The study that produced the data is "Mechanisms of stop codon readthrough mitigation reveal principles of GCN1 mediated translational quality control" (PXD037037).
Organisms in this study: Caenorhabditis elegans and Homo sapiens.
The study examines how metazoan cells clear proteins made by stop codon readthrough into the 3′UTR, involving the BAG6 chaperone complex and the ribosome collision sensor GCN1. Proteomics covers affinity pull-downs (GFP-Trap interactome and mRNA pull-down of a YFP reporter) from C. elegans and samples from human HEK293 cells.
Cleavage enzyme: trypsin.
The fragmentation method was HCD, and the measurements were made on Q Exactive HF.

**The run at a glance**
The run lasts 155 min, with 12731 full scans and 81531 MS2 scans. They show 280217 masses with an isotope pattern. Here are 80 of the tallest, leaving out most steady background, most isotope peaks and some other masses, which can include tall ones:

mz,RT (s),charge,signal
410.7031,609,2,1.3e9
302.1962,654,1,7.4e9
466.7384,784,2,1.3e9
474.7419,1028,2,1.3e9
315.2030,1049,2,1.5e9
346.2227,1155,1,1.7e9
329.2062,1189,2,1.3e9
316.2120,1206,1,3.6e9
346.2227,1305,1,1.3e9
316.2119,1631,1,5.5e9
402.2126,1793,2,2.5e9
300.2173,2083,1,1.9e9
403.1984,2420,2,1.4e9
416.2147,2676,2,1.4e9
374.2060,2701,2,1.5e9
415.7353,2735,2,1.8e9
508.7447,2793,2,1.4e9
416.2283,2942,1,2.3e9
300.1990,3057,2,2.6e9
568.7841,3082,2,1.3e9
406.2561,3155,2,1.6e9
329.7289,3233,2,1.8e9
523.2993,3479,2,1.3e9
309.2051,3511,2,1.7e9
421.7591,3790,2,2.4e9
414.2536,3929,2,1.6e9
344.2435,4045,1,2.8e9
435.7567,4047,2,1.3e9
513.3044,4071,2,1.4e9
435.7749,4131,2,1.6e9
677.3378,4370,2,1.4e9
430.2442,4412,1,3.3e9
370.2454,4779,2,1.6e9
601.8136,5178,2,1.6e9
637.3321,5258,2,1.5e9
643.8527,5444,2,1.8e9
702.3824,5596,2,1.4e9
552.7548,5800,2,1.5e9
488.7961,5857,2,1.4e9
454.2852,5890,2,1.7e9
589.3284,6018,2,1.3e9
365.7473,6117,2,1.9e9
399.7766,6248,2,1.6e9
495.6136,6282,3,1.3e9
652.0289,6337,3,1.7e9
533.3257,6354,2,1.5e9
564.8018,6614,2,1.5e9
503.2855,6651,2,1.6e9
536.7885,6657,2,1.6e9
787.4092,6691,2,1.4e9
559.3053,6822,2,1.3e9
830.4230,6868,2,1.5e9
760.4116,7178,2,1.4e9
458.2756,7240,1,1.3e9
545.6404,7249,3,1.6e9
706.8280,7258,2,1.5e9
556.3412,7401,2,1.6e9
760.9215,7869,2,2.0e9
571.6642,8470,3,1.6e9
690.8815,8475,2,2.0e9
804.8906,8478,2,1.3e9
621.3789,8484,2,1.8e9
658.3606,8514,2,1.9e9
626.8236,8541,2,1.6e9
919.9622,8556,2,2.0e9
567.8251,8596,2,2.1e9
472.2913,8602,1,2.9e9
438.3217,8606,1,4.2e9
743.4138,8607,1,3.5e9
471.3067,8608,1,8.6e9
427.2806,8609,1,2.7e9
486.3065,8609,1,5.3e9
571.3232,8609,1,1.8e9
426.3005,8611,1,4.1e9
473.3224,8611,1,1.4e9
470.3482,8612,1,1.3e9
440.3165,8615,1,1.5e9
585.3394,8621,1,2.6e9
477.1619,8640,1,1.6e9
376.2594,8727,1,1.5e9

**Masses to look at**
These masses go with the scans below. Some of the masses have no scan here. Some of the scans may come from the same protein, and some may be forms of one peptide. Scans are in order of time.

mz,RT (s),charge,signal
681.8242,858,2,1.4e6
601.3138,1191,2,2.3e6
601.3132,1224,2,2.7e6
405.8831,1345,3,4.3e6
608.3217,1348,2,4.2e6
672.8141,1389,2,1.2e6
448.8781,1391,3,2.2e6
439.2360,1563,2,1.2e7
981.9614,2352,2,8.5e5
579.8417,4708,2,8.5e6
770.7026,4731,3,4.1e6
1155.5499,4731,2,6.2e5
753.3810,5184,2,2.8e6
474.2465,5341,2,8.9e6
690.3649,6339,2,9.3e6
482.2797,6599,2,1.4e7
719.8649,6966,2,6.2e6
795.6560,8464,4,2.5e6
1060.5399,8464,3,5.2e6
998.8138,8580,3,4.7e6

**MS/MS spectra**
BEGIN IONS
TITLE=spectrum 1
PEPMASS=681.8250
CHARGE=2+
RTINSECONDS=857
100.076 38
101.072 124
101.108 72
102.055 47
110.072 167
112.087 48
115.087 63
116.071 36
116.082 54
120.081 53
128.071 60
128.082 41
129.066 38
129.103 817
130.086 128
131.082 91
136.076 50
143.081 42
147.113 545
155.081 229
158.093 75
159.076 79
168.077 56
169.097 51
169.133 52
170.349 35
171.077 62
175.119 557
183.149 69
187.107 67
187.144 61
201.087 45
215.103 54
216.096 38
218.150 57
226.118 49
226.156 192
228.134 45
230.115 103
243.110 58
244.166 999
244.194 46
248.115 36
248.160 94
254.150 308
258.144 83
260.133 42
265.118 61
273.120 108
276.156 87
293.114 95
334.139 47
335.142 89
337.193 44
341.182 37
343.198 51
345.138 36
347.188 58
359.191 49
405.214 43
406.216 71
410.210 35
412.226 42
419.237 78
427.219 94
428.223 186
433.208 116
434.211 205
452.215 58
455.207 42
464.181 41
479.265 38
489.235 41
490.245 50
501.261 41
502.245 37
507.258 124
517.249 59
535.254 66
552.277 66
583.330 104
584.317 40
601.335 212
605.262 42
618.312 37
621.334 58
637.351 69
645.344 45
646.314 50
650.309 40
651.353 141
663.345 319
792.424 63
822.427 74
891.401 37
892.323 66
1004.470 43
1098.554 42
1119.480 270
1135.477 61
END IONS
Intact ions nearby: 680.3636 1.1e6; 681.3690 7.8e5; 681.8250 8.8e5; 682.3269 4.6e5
Fragment ions: 101.108 = a1 | 102.055 = imm E | 129.103 = y1-H2O | 130.086 = y1-NH3 | 147.113 = y1 | 226.156 = y2-H2O | 244.166 = y2 | 341.182 = y3-H2O | 343.198 = b3 | 359.191 = y3 | 412.226 = y4-H2O | 455.207 = b4-NH3 | 501.261 = y5 | 618.312 = a6 | 646.314 = b6 | 891.401 = y9 | 1004.470 = b10 | 1119.480 = b11 | 1135.477 = y11
Top candidate: KVDESSSEAADPK
Probability: 0.99
From: Chromo domain-containing protein (cec-7, Q9XWW0)

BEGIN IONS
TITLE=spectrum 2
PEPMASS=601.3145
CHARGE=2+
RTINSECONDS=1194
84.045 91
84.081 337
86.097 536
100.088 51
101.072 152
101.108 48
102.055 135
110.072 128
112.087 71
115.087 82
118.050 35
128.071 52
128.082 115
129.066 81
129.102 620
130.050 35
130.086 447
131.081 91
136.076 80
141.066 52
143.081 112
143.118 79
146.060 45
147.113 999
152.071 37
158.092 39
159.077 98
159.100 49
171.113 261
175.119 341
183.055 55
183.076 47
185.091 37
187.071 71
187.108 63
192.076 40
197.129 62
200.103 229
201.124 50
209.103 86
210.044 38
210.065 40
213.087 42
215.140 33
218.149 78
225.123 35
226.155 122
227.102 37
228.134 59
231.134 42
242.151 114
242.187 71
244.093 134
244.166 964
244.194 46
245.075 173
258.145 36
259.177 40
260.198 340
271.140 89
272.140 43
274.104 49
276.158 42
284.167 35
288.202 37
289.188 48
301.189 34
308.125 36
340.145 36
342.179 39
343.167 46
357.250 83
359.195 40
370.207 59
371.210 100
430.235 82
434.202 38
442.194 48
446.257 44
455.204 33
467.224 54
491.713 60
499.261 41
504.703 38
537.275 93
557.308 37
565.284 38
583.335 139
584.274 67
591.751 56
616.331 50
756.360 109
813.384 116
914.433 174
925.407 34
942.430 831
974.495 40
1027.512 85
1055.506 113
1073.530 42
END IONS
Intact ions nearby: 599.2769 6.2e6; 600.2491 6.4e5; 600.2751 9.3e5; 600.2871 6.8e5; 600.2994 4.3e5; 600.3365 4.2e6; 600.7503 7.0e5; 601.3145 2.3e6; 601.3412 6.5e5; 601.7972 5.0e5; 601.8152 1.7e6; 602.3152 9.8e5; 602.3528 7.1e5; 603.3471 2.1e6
Fragment ions: 84.045 = imm E-H2O | 84.081 = imm K-NH3 | 86.097 = imm L/I | 101.072 = a2 | 101.108 = imm K | 102.055 = imm E | 112.087 = imm R-NH3 | 129.066 = b2 | 129.102 = y1-H2O | 130.086 = y1-NH3 | 147.113 = y1 | 228.134 = b3 | 242.187 = y2-H2O | 260.198 = y2 | 343.167 = b4 | 430.235 = y7^2+ | 446.257 = y4 | 499.261 = b5 | 537.275 = y9^2+ | 756.360 = b7 | 813.384 = b8 | 914.433 = a9 | 925.407 = b9-NH3 | 942.430 = b9 | 974.495 = y8 | 1027.512 = a10 | 1055.506 = b10
Top candidate: GAVDRQEGEIK
Probability: 0.99
From: Nematode polyprotein allergen related, post-translationnally cleaved, the diverse 14.5 kDa cleavage products bind lipids and retinol (164.6 kD) (Npa-1) (npa-1, G5EF32)

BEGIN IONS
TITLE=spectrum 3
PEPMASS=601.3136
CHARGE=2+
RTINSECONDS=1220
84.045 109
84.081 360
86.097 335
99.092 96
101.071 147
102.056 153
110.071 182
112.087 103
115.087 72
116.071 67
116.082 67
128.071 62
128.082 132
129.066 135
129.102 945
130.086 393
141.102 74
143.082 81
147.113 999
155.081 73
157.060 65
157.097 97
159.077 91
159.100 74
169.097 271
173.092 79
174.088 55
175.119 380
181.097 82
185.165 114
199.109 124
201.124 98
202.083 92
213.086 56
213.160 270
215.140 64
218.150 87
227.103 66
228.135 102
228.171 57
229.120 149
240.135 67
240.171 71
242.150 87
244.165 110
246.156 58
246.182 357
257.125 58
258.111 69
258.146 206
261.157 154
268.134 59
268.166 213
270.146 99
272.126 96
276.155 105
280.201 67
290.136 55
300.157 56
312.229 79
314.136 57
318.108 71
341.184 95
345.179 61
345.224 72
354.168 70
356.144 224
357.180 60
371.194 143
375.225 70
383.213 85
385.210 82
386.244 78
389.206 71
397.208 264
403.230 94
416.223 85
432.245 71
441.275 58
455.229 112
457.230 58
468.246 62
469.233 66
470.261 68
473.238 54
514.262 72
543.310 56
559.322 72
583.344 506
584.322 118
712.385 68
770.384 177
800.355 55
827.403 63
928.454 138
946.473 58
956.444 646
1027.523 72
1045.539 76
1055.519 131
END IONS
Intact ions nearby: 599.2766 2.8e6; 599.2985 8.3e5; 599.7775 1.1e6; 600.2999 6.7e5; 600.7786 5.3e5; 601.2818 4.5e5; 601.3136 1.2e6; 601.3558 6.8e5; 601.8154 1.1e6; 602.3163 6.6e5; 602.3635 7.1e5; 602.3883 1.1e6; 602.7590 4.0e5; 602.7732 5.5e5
Fragment ions: 84.045 = imm E-H2O | 84.081 = imm K-NH3 | 101.071 = imm Q | 102.056 = imm E | 112.087 = imm R-NH3 | 129.102 = a2 | 130.086 = y1-NH3 | 147.113 = y1 | 157.097 = b2 | 228.171 = a3 | 246.182 = y2 | 371.194 = b4 | 375.225 = y3 | 416.223 = y7^2+ | 432.245 = y4 | 514.262 = y9-H2O^2+ | 770.384 = b7 | 827.403 = b8 | 928.454 = y8-H2O | 946.473 = y8 | 956.444 = b9 | 1027.523 = y9-H2O | 1045.539 = y9 | 1055.519 = b10
Top candidate: GVVDRQDGEVK
Probability: 0.99
From: Nematode polyprotein allergen related, post-translationnally cleaved, the diverse 14.5 kDa cleavage products bind lipids and retinol (164.6 kD) (Npa-1) (npa-1, G5EF32)

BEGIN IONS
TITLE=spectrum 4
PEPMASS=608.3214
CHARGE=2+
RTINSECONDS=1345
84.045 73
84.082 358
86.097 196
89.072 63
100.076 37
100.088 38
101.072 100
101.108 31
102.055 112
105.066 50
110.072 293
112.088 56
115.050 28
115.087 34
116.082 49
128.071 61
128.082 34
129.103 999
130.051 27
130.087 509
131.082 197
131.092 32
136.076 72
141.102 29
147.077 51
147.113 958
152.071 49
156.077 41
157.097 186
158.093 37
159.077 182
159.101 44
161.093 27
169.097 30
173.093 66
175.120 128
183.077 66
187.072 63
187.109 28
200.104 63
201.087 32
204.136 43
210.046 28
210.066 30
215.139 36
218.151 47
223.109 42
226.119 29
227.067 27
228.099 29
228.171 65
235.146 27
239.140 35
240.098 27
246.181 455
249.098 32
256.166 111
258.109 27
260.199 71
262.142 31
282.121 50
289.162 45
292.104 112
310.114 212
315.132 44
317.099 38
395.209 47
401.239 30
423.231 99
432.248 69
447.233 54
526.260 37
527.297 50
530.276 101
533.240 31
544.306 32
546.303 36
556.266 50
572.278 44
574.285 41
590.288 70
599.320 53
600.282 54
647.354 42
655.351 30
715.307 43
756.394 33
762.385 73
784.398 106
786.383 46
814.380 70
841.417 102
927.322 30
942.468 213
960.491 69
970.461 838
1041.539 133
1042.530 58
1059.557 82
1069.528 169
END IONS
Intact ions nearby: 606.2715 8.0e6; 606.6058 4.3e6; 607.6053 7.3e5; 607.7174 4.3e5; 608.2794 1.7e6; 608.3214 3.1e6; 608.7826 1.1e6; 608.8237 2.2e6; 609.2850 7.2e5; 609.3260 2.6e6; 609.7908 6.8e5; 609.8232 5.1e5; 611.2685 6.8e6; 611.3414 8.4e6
Fragment ions: 84.045 = imm E-H2O | 84.082 = imm K-NH3 | 101.072 = imm Q | 101.108 = imm K | 102.055 = imm E | 112.088 = imm R-NH3 | 129.103 = a2 | 130.087 = y1-NH3 | 131.092 = y1-NH3 isotope | 147.113 = y1 | 157.097 = b2 | 159.077 = internal EG-CO | 187.072 = internal EG | 228.171 = a3 | 240.098 = internal QE-H2O | 246.181 = y2 | 256.166 = b3 | 258.109 = internal QE | 315.132 = internal QEG | 423.231 = y7^2+ | 432.248 = y4 | 526.260 = b10-H2O^2+ | 527.297 = b5 | 530.276 = y9^2+ | 599.320 = prec-H2O^2+ | 655.351 = b6 | 784.398 = b7 | 841.417 = b8 | 942.468 = y8-H2O | 970.461 = b9 | 1041.539 = y9-H2O | 1042.530 = y9-NH3 | 1059.557 = y9 | 1069.528 = b10
Top candidate: GVVDRQEGEVK
Probability: 0.99
From: Nematode polyprotein allergen related, post-translationnally cleaved, the diverse 14.5 kDa cleavage products bind lipids and retinol (164.6 kD) (Npa-1) (npa-1, G5EF32)

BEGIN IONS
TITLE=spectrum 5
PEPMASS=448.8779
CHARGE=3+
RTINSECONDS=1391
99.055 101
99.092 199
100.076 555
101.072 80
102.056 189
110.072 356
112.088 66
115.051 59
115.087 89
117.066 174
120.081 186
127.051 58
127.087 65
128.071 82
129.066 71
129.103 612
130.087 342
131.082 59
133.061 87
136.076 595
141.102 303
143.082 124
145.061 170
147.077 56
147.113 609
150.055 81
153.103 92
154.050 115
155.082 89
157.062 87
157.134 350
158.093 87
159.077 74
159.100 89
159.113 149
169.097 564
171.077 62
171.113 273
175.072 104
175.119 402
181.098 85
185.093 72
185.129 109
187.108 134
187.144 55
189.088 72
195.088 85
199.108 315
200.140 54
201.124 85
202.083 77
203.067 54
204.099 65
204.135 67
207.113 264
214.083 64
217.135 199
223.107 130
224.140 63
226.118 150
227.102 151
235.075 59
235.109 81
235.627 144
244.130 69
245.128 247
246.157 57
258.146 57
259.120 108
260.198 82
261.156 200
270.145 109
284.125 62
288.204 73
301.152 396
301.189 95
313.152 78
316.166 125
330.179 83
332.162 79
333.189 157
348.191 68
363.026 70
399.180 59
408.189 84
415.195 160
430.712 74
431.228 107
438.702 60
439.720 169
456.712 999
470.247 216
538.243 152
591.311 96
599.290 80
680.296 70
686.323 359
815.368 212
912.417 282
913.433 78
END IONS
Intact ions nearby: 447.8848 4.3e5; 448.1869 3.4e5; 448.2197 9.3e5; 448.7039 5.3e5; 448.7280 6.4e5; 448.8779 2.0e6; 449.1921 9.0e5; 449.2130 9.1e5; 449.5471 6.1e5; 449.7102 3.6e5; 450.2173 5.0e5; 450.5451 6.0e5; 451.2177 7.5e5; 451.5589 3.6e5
Fragment ions: 102.056 = imm E | 110.072 = imm H | 112.088 = imm R-NH3 | 136.076 = imm Y | 158.093 = y1-NH3 | 171.113 = a2 | 175.119 = y1 | 181.098 = b2-H2O | 199.108 = b2 | 235.627 = y4^2+ | 246.157 = y2 | 270.145 = b3 | 316.166 = y3-NH3 | 332.162 = internal PAY | 333.189 = y3 | 399.180 = y7-H2O^2+ | 408.189 = y7^2+ | 415.195 = b4-H2O | 456.712 = y8^2+ | 470.247 = y4 | 538.243 = y9^2+ | 599.290 = y5 | 686.323 = y6 | 815.368 = y7 | 912.417 = y8
Top candidate: TPAYPESEHSAR
Probability: 0.99
From: Transcription elongation factor SPT5 (spt-5, Q21338)

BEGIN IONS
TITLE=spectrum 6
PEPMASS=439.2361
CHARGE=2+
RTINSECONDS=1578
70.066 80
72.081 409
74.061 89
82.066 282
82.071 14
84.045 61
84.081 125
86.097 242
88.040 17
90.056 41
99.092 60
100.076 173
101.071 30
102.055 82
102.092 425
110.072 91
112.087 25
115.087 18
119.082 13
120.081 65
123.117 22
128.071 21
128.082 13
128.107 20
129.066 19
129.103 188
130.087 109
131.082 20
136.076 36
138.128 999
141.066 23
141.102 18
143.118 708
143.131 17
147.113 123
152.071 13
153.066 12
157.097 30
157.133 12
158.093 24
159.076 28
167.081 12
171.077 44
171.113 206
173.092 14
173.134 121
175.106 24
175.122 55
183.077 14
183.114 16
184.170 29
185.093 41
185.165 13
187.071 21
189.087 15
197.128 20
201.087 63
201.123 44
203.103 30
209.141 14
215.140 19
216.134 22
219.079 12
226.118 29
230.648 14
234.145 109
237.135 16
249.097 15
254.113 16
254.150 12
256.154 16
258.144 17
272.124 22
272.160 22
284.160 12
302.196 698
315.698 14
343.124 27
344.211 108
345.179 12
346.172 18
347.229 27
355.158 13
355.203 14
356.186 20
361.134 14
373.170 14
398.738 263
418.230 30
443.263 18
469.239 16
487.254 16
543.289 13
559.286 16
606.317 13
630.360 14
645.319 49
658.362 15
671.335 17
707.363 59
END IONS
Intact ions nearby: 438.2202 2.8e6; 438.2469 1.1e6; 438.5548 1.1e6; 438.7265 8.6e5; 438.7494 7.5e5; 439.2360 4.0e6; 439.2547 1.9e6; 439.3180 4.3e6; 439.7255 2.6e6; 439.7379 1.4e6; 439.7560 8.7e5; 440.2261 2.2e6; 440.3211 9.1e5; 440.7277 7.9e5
Fragment ions: no assignments
Top candidate: none found

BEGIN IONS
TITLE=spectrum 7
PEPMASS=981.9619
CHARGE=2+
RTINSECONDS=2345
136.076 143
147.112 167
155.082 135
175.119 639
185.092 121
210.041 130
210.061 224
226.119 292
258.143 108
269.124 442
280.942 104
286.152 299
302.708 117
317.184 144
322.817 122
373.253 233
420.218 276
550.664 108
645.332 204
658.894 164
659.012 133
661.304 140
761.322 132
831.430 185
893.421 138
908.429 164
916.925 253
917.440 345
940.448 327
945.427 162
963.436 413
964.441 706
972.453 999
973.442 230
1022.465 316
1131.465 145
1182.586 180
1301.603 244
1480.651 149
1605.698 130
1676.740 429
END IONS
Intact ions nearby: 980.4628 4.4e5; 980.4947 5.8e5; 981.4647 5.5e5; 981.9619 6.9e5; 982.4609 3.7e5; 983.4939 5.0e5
Fragment ions: no assignments
Top candidate: no peptide assigned

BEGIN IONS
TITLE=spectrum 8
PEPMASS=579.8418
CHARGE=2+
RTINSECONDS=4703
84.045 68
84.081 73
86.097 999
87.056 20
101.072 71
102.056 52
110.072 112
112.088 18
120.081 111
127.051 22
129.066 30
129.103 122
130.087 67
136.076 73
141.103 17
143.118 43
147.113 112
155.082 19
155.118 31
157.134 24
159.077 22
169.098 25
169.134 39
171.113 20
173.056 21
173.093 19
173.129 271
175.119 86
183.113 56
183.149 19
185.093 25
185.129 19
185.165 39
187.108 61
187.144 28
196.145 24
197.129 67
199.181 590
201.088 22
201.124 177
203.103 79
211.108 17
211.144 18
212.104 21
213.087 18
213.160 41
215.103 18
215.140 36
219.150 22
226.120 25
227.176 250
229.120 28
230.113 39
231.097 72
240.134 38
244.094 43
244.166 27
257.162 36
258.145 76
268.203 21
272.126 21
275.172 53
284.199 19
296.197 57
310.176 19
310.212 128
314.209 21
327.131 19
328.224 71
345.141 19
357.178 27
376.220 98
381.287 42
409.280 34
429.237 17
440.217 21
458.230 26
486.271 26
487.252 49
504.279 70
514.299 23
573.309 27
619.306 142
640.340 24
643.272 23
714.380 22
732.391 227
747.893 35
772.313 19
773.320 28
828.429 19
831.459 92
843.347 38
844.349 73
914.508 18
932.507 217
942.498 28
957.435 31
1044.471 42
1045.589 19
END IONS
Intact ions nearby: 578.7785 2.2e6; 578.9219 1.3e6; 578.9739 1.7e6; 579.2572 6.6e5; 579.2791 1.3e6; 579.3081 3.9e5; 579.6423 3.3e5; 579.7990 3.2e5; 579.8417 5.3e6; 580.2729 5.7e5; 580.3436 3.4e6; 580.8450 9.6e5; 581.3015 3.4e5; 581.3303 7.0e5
Fragment ions: 84.045 = imm Q-NH3 | 84.081 = imm K-NH3 | 86.097 = imm L/I | 101.072 = imm Q | 129.103 = y1-H2O | 130.087 = y1-NH3 | 147.113 = y1 | 173.129 = internal TV-CO | 183.113 = internal TV-H2O | 185.165 = internal VI-CO | 187.144 = internal LT-CO | 197.129 = internal LT-H2O | 199.181 = a2 | 201.124 = internal TV | 212.104 = internal QT-H2O | 213.160 = internal VI | 215.140 = internal LT | 227.176 = b2 | 229.120 = internal IN[Deamidated] | 230.113 = internal QT | 244.094 = internal N[Deamidated]Q | 257.162 = y2-H2O | 258.145 = y2-NH3 | 275.172 = y2 | 296.197 = internal LTV-H2O | 310.212 = b3-H2O | 314.209 = internal LTV | 327.131 = internal N[Deamidated]QT-H2O | 328.224 = b3 | 345.141 = internal N[Deamidated]QT | 357.178 = internal IN[Deamidated]Q | 376.220 = y3 | 409.280 = b4-H2O | 429.237 = internal TVIN[Deamidated] | 486.271 = y4-H2O | 487.252 = y4-NH3 | 504.279 = y4 | 514.299 = y9-H2O^2+ | 619.306 = y5 | 714.380 = y6-H2O | 732.391 = y6 | 831.459 = y7 | 932.507 = y8 | 1045.589 = y9
Top candidate: LLTVIN[Deamidated]QTQK
Probability: 0.99
From: Large ribosomal subunit protein uL29 (rpl-35, P34662)

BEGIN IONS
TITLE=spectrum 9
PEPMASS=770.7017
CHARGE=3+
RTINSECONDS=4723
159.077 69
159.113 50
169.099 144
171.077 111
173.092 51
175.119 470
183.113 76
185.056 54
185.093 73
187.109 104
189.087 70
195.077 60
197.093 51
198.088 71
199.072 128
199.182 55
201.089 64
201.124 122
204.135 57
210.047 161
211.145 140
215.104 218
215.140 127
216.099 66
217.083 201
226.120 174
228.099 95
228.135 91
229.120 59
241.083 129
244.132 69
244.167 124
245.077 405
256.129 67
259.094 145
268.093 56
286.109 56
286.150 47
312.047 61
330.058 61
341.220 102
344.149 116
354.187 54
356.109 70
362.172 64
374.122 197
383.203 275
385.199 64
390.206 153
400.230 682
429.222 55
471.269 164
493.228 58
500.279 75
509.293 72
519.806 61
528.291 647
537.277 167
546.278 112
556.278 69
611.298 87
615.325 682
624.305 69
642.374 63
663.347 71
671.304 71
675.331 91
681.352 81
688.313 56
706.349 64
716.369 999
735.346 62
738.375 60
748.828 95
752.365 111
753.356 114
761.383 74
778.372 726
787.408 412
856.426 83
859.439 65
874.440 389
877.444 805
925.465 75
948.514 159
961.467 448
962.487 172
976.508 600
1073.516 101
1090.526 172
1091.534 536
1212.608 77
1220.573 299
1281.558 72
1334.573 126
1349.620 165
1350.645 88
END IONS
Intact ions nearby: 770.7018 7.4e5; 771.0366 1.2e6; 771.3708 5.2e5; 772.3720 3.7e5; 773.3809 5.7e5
Fragment ions: 159.077 = internal SA | 169.099 = internal AP | 171.077 = internal TS-H2O | 173.092 = internal AT | 175.119 = y1 | 187.109 = internal DV-CO | 189.087 = internal TS | 198.088 = internal SGA-H2O | 199.072 = internal ES-H2O | 215.104 = internal DV | 215.140 = internal IT | 216.099 = internal SGA | 217.083 = internal ES | 226.120 = internal PQ | 241.083 = internal EE-H2O | 245.077 = internal DE | 259.094 = internal EE | 286.150 = b2 | 356.109 = internal DEE-H2O | 374.122 = internal DEE | 383.203 = y3-NH3 | 385.199 = y8-H2O^2+ | 400.230 = y3 | 471.269 = y4 | 493.228 = internal ITYD | 500.279 = b4 | 528.291 = y5 | 537.277 = b9-H2O^2+ | 546.278 = b9^2+ | 615.325 = y6 | 663.347 = b5 | 716.369 = y7 | 778.372 = b6 | 787.408 = y8 | 856.426 = y9-H2O | 859.439 = b7-H2O | 874.440 = y9 | 877.444 = b7 | 948.514 = a8 | 961.467 = y10 | 976.508 = b8 | 1073.516 = b9-H2O | 1090.526 = y11 | 1091.534 = b9 | 1220.573 = b10 | 1334.573 = y13 | 1349.620 = b11
Top candidate: ERITYDVVDEESSATSGAPQR
Probability: 0.99
From: RNA-binding protein rnp-4 (rnp-4, Q21832)

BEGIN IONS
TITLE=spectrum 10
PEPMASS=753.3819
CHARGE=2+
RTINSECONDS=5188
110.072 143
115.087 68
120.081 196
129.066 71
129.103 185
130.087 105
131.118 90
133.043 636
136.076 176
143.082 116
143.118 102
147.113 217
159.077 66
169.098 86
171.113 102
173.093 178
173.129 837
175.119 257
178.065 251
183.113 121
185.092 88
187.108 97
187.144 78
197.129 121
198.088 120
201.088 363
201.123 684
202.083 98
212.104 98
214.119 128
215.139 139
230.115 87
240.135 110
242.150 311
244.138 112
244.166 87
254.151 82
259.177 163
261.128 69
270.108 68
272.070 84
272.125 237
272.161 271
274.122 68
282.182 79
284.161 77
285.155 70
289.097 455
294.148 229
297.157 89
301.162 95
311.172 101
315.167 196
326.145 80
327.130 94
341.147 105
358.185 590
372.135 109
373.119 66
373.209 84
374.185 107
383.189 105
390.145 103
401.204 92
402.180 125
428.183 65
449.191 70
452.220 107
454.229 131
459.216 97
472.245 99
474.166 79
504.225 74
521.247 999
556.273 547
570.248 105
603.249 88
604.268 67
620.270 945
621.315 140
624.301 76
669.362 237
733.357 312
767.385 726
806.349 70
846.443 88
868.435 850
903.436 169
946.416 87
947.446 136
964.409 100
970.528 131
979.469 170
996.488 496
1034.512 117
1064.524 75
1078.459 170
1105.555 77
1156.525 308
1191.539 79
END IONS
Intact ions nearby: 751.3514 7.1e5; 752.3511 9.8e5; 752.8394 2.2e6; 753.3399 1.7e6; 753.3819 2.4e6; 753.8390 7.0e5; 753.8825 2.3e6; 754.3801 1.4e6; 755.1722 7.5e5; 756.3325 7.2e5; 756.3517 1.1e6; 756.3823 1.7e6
Fragment ions: 129.103 = y1-H2O | 130.087 = y1-NH3 | 147.113 = y1 | 173.129 = a2 | 183.113 = b2-H2O | 201.123 = b2 | 244.166 = a3 | 254.151 = b3-H2O | 272.125 = internal AEA | 272.161 = b3 | 294.148 = y2 | 327.130 = internal PND | 373.209 = a4 | 383.189 = b4-H2O | 401.204 = b4 | 454.229 = b5-H2O | 472.245 = b5 | 474.166 = internal PNDM[Oxidation] | 556.273 = y5-CH4SO | 603.249 = y5-NH3 | 620.270 = y5 | 669.362 = y6-CH4SO | 733.357 = y6 | 846.443 = y7 | 970.528 = y9-CH4SO | 1034.512 = y9 | 1105.555 = y10
Top candidate: SIAEASTILPNDM[Oxidation]K
Probability: 0.99
From: Troponin T, skeletal muscle (tnt-4, K8ERV5)

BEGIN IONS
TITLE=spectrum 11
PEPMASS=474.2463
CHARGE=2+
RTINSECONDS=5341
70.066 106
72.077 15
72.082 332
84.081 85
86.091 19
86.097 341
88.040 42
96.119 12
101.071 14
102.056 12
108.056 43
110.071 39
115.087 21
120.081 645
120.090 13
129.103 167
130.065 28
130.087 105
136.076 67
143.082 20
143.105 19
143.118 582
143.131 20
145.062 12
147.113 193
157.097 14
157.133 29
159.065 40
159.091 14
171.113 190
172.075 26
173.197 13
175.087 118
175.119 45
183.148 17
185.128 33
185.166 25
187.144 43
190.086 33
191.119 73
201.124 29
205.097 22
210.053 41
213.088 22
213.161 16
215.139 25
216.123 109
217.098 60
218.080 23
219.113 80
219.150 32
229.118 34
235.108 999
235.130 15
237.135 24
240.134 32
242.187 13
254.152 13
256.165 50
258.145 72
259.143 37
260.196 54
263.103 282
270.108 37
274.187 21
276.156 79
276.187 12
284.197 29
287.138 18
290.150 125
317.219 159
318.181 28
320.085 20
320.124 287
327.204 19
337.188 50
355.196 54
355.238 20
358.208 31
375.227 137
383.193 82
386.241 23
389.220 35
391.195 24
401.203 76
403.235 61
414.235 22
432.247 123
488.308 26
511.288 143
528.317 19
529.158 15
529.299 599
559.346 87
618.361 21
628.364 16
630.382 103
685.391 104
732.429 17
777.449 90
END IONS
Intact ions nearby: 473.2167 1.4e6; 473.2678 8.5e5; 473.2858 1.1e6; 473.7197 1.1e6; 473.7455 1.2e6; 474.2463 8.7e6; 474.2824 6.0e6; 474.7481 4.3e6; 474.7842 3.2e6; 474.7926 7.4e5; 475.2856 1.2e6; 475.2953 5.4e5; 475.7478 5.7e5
Fragment ions: 70.066 = imm P | 72.082 = imm V | 84.081 = imm K-NH3 | 86.097 = imm L/I | 88.040 = a1 | 120.081 = imm F | 129.103 = y1-H2O | 130.087 = y1-NH3 | 143.118 = internal GL-CO | 147.113 = y1 | 157.097 = internal GV | 171.113 = internal GL | 205.097 = internal FG | 213.088 = internal PN[Deamidated] | 235.108 = a2 | 242.187 = y2-H2O | 254.152 = internal GVP | 260.196 = y2 | 263.103 = b2 | 270.108 = internal PN[Deamidated]G | 317.219 = y3 | 320.124 = b3 | 383.193 = internal PN[Deamidated]GL | 414.235 = y4-H2O | 432.247 = y4 | 529.299 = y5 | 628.364 = y6 | 685.391 = y7
Top candidate: DFGVPN[Deamidated]GLK
Probability: 0.99
From: Hydroxyacid-oxoacid transhydrogenase, mitochondrial (hphd-1, Q9U2M4)

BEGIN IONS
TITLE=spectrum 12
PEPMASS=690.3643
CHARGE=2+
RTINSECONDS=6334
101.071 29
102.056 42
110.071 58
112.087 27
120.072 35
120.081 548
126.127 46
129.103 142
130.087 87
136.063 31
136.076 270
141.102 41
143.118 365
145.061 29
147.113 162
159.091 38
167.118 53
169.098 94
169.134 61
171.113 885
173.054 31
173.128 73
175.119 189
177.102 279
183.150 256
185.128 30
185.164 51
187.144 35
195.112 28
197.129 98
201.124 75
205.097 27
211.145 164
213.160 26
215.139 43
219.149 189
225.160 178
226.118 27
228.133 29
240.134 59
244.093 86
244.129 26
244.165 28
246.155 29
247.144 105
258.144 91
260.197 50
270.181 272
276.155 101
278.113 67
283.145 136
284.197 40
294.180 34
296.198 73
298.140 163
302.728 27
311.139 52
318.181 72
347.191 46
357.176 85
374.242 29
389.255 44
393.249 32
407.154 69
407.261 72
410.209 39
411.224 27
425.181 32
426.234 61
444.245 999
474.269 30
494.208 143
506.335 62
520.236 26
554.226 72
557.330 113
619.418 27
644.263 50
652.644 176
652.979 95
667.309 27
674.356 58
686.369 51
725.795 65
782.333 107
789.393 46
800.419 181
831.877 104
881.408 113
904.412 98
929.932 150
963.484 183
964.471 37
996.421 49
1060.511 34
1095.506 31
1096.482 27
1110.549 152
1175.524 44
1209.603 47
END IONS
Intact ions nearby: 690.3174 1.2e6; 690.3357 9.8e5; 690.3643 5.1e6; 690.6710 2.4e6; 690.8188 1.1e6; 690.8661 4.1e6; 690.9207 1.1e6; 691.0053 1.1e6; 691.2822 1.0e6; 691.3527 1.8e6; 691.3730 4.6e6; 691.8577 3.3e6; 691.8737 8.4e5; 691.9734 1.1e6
Fragment ions: 102.056 = imm E | 120.081 = imm F | 129.103 = y1-H2O | 130.087 = y1-NH3 | 136.076 = imm Y | 141.102 = internal PA-CO | 143.118 = a2 | 147.113 = y1 | 169.098 = internal PA | 171.113 = b2 | 183.150 = internal LP-CO | 211.145 = internal LP | 219.149 = internal VF-CO | 244.093 = internal NE | 247.144 = internal VF | 258.144 = y2-H2O | 270.181 = b3 | 276.155 = y2 | 278.113 = internal YN | 283.145 = internal FY-CO | 298.140 = internal PAE | 311.139 = internal FY | 318.181 = internal AVF | 347.191 = y3 | 357.176 = internal NEL | 407.154 = internal YNE | 410.209 = internal VFY | 411.224 = internal ELPA | 425.181 = internal FYN | 426.234 = y4-H2O | 444.245 = y4 | 554.226 = internal FYNE | 557.330 = y5 | 686.369 = y6 | 800.419 = y7 | 963.484 = y8 | 1110.549 = y9 | 1209.603 = y10
Top candidate: VAVFYNELPAEK
Probability: 0.99
From: Nematode polyprotein allergen related, post-translationnally cleaved, the diverse 14.5 kDa cleavage products bind lipids and retinol (164.6 kD) (Npa-1) (npa-1, G5EF32)

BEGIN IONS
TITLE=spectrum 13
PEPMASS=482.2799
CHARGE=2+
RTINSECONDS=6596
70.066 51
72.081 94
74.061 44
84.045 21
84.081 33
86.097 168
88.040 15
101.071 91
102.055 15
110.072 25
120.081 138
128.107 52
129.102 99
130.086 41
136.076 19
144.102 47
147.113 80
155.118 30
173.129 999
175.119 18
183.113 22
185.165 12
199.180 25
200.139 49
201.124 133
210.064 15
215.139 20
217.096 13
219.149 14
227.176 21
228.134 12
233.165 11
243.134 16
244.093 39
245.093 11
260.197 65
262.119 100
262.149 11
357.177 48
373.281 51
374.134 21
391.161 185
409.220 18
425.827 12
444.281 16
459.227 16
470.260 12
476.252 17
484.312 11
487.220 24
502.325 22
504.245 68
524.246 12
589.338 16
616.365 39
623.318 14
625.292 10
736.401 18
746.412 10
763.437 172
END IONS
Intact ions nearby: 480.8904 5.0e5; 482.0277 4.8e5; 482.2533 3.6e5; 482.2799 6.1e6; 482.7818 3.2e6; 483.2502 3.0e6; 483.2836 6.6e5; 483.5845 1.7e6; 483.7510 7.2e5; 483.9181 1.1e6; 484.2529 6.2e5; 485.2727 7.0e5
Fragment ions: 72.081 = imm V | 74.061 = a1 | 84.045 = imm E-H2O | 84.081 = imm K-NH3 | 86.097 = imm L/I | 102.055 = imm E | 120.081 = imm F | 129.102 = y1-H2O | 130.086 = y1-NH3 | 147.113 = y1 | 173.129 = a2 | 183.113 = b2-H2O | 199.180 = internal LL-CO | 201.124 = b2 | 215.139 = internal EL-CO | 227.176 = internal LL | 243.134 = internal EL | 244.093 = internal NE | 260.197 = y2 | 262.119 = internal FN | 357.177 = internal NEL | 373.281 = y3 | 391.161 = internal FNE | 470.260 = internal NELL | 484.312 = y4-H2O | 502.325 = y4 | 504.245 = internal FNEL | 616.365 = y5 | 746.412 = y6-NH3 | 763.437 = y6
Top candidate: TVFNELLK
Probability: 0.99
From: Signal recognition particle 54 kDa protein (CELE_F21D5.7, G5EE80)

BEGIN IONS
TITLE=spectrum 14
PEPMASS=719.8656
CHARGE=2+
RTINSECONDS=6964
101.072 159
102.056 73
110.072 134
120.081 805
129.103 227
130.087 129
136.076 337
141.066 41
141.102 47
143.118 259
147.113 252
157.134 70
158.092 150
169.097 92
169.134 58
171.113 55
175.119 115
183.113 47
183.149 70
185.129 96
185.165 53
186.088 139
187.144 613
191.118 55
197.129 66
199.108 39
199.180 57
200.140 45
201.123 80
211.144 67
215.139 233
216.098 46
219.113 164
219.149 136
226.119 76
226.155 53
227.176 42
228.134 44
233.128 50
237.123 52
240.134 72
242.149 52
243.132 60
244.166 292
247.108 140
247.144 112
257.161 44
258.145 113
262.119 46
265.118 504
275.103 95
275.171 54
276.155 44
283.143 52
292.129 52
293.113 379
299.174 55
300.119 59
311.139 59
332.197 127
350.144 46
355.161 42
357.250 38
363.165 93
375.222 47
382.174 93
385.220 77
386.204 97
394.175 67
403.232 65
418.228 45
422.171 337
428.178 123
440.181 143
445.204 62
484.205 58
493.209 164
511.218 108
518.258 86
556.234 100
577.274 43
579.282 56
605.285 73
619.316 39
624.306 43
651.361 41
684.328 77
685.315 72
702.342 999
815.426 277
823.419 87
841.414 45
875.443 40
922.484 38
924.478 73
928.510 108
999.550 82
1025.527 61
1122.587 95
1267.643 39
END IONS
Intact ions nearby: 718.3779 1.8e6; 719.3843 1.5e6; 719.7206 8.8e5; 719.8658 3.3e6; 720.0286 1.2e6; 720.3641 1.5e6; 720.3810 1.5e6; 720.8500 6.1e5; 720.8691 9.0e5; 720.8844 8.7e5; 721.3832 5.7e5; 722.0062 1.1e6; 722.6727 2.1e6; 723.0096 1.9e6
Fragment ions: 101.072 = imm Q | 102.056 = a1 | 120.081 = imm F | 129.103 = y1-H2O | 130.087 = y1-NH3 | 136.076 = imm Y | 147.113 = y1 | 157.134 = internal AL-CO | 183.149 = internal LP-CO | 185.129 = internal AL | 191.118 = internal FA-CO | 199.180 = internal LL-CO | 211.144 = internal LP | 219.113 = internal FA | 227.176 = internal LL | 257.161 = y2-H2O | 258.145 = y2-NH3 | 265.118 = a2 | 275.103 = b2-H2O | 275.171 = y2 | 283.143 = internal YF-CO | 293.113 = b2 | 300.119 = internal PSD | 311.139 = internal YF | 332.197 = internal FAL | 382.174 = internal YFA | 385.220 = y3-H2O | 386.204 = y3-NH3 | 403.232 = y3 | 422.171 = b3-H2O | 428.178 = internal PSDQ | 440.181 = b3 | 493.209 = b4-H2O | 511.218 = b4 | 518.258 = y4 | 556.234 = internal PSDQQ | 605.285 = y5 | 624.306 = b5 | 684.328 = y6-H2O | 685.315 = y6-NH3 | 702.342 = y6 | 815.426 = y7 | 928.510 = y8 | 999.550 = y9
Top candidate: EYFALLPSDQQK
Probability: 0.99
From: Nematode polyprotein allergen related, post-translationnally cleaved, the diverse 14.5 kDa cleavage products bind lipids and retinol (164.6 kD) (Npa-1) (npa-1, G5EF32)

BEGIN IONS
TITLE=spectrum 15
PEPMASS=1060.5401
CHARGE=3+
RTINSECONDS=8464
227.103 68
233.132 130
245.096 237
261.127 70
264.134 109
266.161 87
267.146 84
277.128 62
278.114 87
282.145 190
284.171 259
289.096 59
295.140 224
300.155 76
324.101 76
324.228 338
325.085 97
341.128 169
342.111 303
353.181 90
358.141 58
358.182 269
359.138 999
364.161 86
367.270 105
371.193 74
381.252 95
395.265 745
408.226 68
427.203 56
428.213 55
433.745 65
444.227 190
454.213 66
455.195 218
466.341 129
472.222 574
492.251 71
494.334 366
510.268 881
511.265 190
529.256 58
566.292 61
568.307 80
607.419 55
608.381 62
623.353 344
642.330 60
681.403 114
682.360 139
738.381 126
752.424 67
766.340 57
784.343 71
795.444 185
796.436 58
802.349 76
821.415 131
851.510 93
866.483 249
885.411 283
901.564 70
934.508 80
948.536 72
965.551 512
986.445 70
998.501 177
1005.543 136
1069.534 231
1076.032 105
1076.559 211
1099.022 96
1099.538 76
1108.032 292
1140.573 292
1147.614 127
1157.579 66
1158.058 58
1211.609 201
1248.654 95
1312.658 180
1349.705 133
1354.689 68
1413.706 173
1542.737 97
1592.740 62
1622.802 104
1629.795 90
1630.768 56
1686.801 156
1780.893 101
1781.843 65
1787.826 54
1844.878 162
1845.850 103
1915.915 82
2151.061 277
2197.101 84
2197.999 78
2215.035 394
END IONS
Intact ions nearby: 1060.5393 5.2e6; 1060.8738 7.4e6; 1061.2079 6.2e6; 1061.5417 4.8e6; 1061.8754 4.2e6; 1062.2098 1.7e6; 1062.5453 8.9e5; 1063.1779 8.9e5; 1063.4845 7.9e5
Fragment ions: 227.103 = internal PE | 233.132 = internal M[Oxidation]L-CO | 245.096 = internal PM[Oxidation] | 261.127 = internal M[Oxidation]L | 266.161 = y2-H2O | 267.146 = y2-NH3 | 282.145 = internal PTT-H2O | 284.171 = y2 | 295.140 = b3-CH4SO | 300.155 = internal PTT | 324.228 = internal LPL | 341.128 = b3-H2O | 342.111 = b3-NH3 | 358.182 = internal PM[Oxidation]L | 359.138 = b3 | 364.161 = internal PEH | 371.193 = internal PTTA | 381.252 = internal IAVP | 395.265 = internal PLIA | 408.226 = b4-CH4SO | 428.213 = internal PTTAG | 444.227 = a4 | 454.213 = b4-H2O | 455.195 = b4-NH3 | 472.222 = b4 | 492.251 = y4-H2O | 494.334 = internal PLIAV | 510.268 = y4 | 623.353 = y5 | 681.403 = internal PM[Oxidation]LPLI | 682.360 = b6 | 738.381 = y6 | 795.444 = b7 | 821.415 = y7-CH4SO | 866.483 = b8 | 885.411 = y7 | 965.551 = b9 | 998.501 = y8 | 1005.543 = y9-CH4SO | 1069.534 = y9 | 1076.032 = y22-CH4SO^2+ | 1099.022 = y22-H2O^2+ | 1108.032 = y22^2+ | 1140.573 = y10 | 1147.614 = y11-CH4SO | 1157.579 = y23^2+ | 1211.609 = y11 | 1248.654 = y12-CH4SO | 1312.658 = y12 | 1349.705 = y13-CH4SO | 1354.689 = y27^2+ | 1413.706 = y13 | 1542.737 = y14 | 1622.802 = y16-CH4SO | 1629.795 = y15 | 1686.801 = y16 | 1844.878 = y18 | 1915.915 = y19 | 2151.061 = y22-CH4SO | 2215.035 = y22
Top candidate: NPM[Oxidation]LPLIAVPTTAGTGSETTAAAIM[Oxidation]DLPEHK
Probability: 0.99
From: Hydroxyacid-oxoacid transhydrogenase, mitochondrial (hphd-1, Q9U2M4)

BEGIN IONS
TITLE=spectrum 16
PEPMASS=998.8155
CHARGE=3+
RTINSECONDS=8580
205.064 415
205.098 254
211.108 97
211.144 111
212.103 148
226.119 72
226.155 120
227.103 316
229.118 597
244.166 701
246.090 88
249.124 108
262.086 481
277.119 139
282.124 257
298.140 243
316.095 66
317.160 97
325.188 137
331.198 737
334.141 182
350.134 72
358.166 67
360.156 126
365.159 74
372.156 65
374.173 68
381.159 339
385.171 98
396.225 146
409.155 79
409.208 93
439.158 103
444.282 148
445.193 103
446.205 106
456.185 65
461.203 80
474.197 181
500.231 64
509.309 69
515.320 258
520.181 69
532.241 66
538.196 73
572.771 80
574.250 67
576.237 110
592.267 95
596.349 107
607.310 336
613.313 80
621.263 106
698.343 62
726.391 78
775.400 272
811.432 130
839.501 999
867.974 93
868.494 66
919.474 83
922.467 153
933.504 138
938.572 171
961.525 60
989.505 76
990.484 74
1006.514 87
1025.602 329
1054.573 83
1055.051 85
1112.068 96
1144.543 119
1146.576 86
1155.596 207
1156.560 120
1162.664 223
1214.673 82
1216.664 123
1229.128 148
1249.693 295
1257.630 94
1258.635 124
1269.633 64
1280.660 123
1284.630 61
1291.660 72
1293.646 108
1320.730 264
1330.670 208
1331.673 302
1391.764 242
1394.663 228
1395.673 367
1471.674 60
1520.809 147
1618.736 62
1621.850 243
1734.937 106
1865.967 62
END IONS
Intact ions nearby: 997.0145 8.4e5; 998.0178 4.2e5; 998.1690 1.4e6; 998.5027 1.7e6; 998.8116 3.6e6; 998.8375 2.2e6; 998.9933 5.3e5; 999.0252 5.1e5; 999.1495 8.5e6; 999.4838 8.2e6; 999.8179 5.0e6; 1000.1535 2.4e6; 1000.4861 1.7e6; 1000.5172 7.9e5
Fragment ions: 205.064 = b2 | 205.098 = internal GF | 212.103 = internal PN | 226.155 = y2-H2O | 229.118 = internal DI | 244.166 = y2 | 249.124 = internal FE-CO | 262.086 = b3 | 277.119 = internal FE | 325.188 = internal PNI | 331.198 = y3 | 334.141 = internal GFE | 350.134 = internal FSD | 374.173 = internal IEM | 381.159 = a4 | 396.225 = internal PNIA | 409.155 = b4 | 444.282 = y4 | 445.193 = internal SDIE | 474.197 = b5-CH4SO | 509.309 = internal PNIAI | 515.320 = y5 | 520.181 = b5-H2O | 538.196 = b5 | 621.263 = b6-CH4SO | 811.432 = y16^2+ | 839.501 = y8 | 867.974 = y17^2+ | 933.504 = y18^2+ | 938.572 = y9 | 989.505 = y19-NH3^2+ | 1025.602 = y10 | 1112.068 = y21^2+ | 1146.576 = y22-H2O^2+ | 1155.596 = y22^2+ | 1162.664 = y11 | 1229.128 = y23^2+ | 1249.693 = y12 | 1284.630 = y24-H2O^2+ | 1293.646 = y24^2+ | 1320.730 = y13 | 1391.764 = y14 | 1520.809 = y15 | 1621.850 = y16 | 1734.937 = y17 | 1865.967 = y18
Top candidate: GM[Oxidation]GFEFSDIEMLTEAASHSVPNIAISPK
Probability: 0.99
From: Hydroxyacid-oxoacid transhydrogenase, mitochondrial (hphd-1, Q9U2M4)

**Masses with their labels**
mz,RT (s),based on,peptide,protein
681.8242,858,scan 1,KVDESSSEAADPK,cec-7
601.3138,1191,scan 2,GAVDRQEGEIK,npa-1
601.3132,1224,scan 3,GVVDRQDGEVK,npa-1
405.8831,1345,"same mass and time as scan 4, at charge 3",GVVDRQEGEVK,npa-1
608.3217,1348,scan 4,GVVDRQEGEVK,npa-1
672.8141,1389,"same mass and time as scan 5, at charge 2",TPAYPESEHSAR,spt-5
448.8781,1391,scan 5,TPAYPESEHSAR,spt-5
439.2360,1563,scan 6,unknown,-
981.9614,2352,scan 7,unknown,-
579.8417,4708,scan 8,LLTVIN[Deamidated]QTQK,rpl-35
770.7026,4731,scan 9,ERITYDVVDEESSATSGAPQR,rnp-4
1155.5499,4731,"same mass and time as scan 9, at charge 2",ERITYDVVDEESSATSGAPQR,rnp-4
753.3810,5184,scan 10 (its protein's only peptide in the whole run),SIAEASTILPNDM[Oxidation]K,tnt-4 (rests on one peptide)
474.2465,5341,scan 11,DFGVPN[Deamidated]GLK,hphd-1
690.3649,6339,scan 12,VAVFYNELPAEK,npa-1
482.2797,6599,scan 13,TVFNELLK,Signal recognition particle 54 kDa protein (G5EE80)
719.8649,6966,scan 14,EYFALLPSDQQK,npa-1
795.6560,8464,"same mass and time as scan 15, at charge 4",NPM[Oxidation]LPLIAVPTTAGTGSETTAAAIM[Oxidation]DLPEHK,hphd-1
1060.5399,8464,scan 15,NPM[Oxidation]LPLIAVPTTAGTGSETTAAAIM[Oxidation]DLPEHK,hphd-1
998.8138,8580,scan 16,GM[Oxidation]GFEFSDIEMLTEAASHSVPNIAISPK,hphd-1

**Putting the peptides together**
- Scans 2, 3, 4, 12 and 14: 5 peptides of Nematode polyprotein allergen related, post-translationnally cleaved, the diverse 14.5 kDa cleavage products bind lipids and retinol (164.6 kD) (Npa-1) (npa-1, G5EF32). These scans cover residues 60-71, 240-250, 364-374, 435-446 and 987-997 of its 1440 residues.
- Scans 11, 15 and 16: 3 peptides of Hydroxyacid-oxoacid transhydrogenase, mitochondrial (hphd-1, Q9U2M4). These scans cover residues 173-203 and 411-447 of its 465 residues.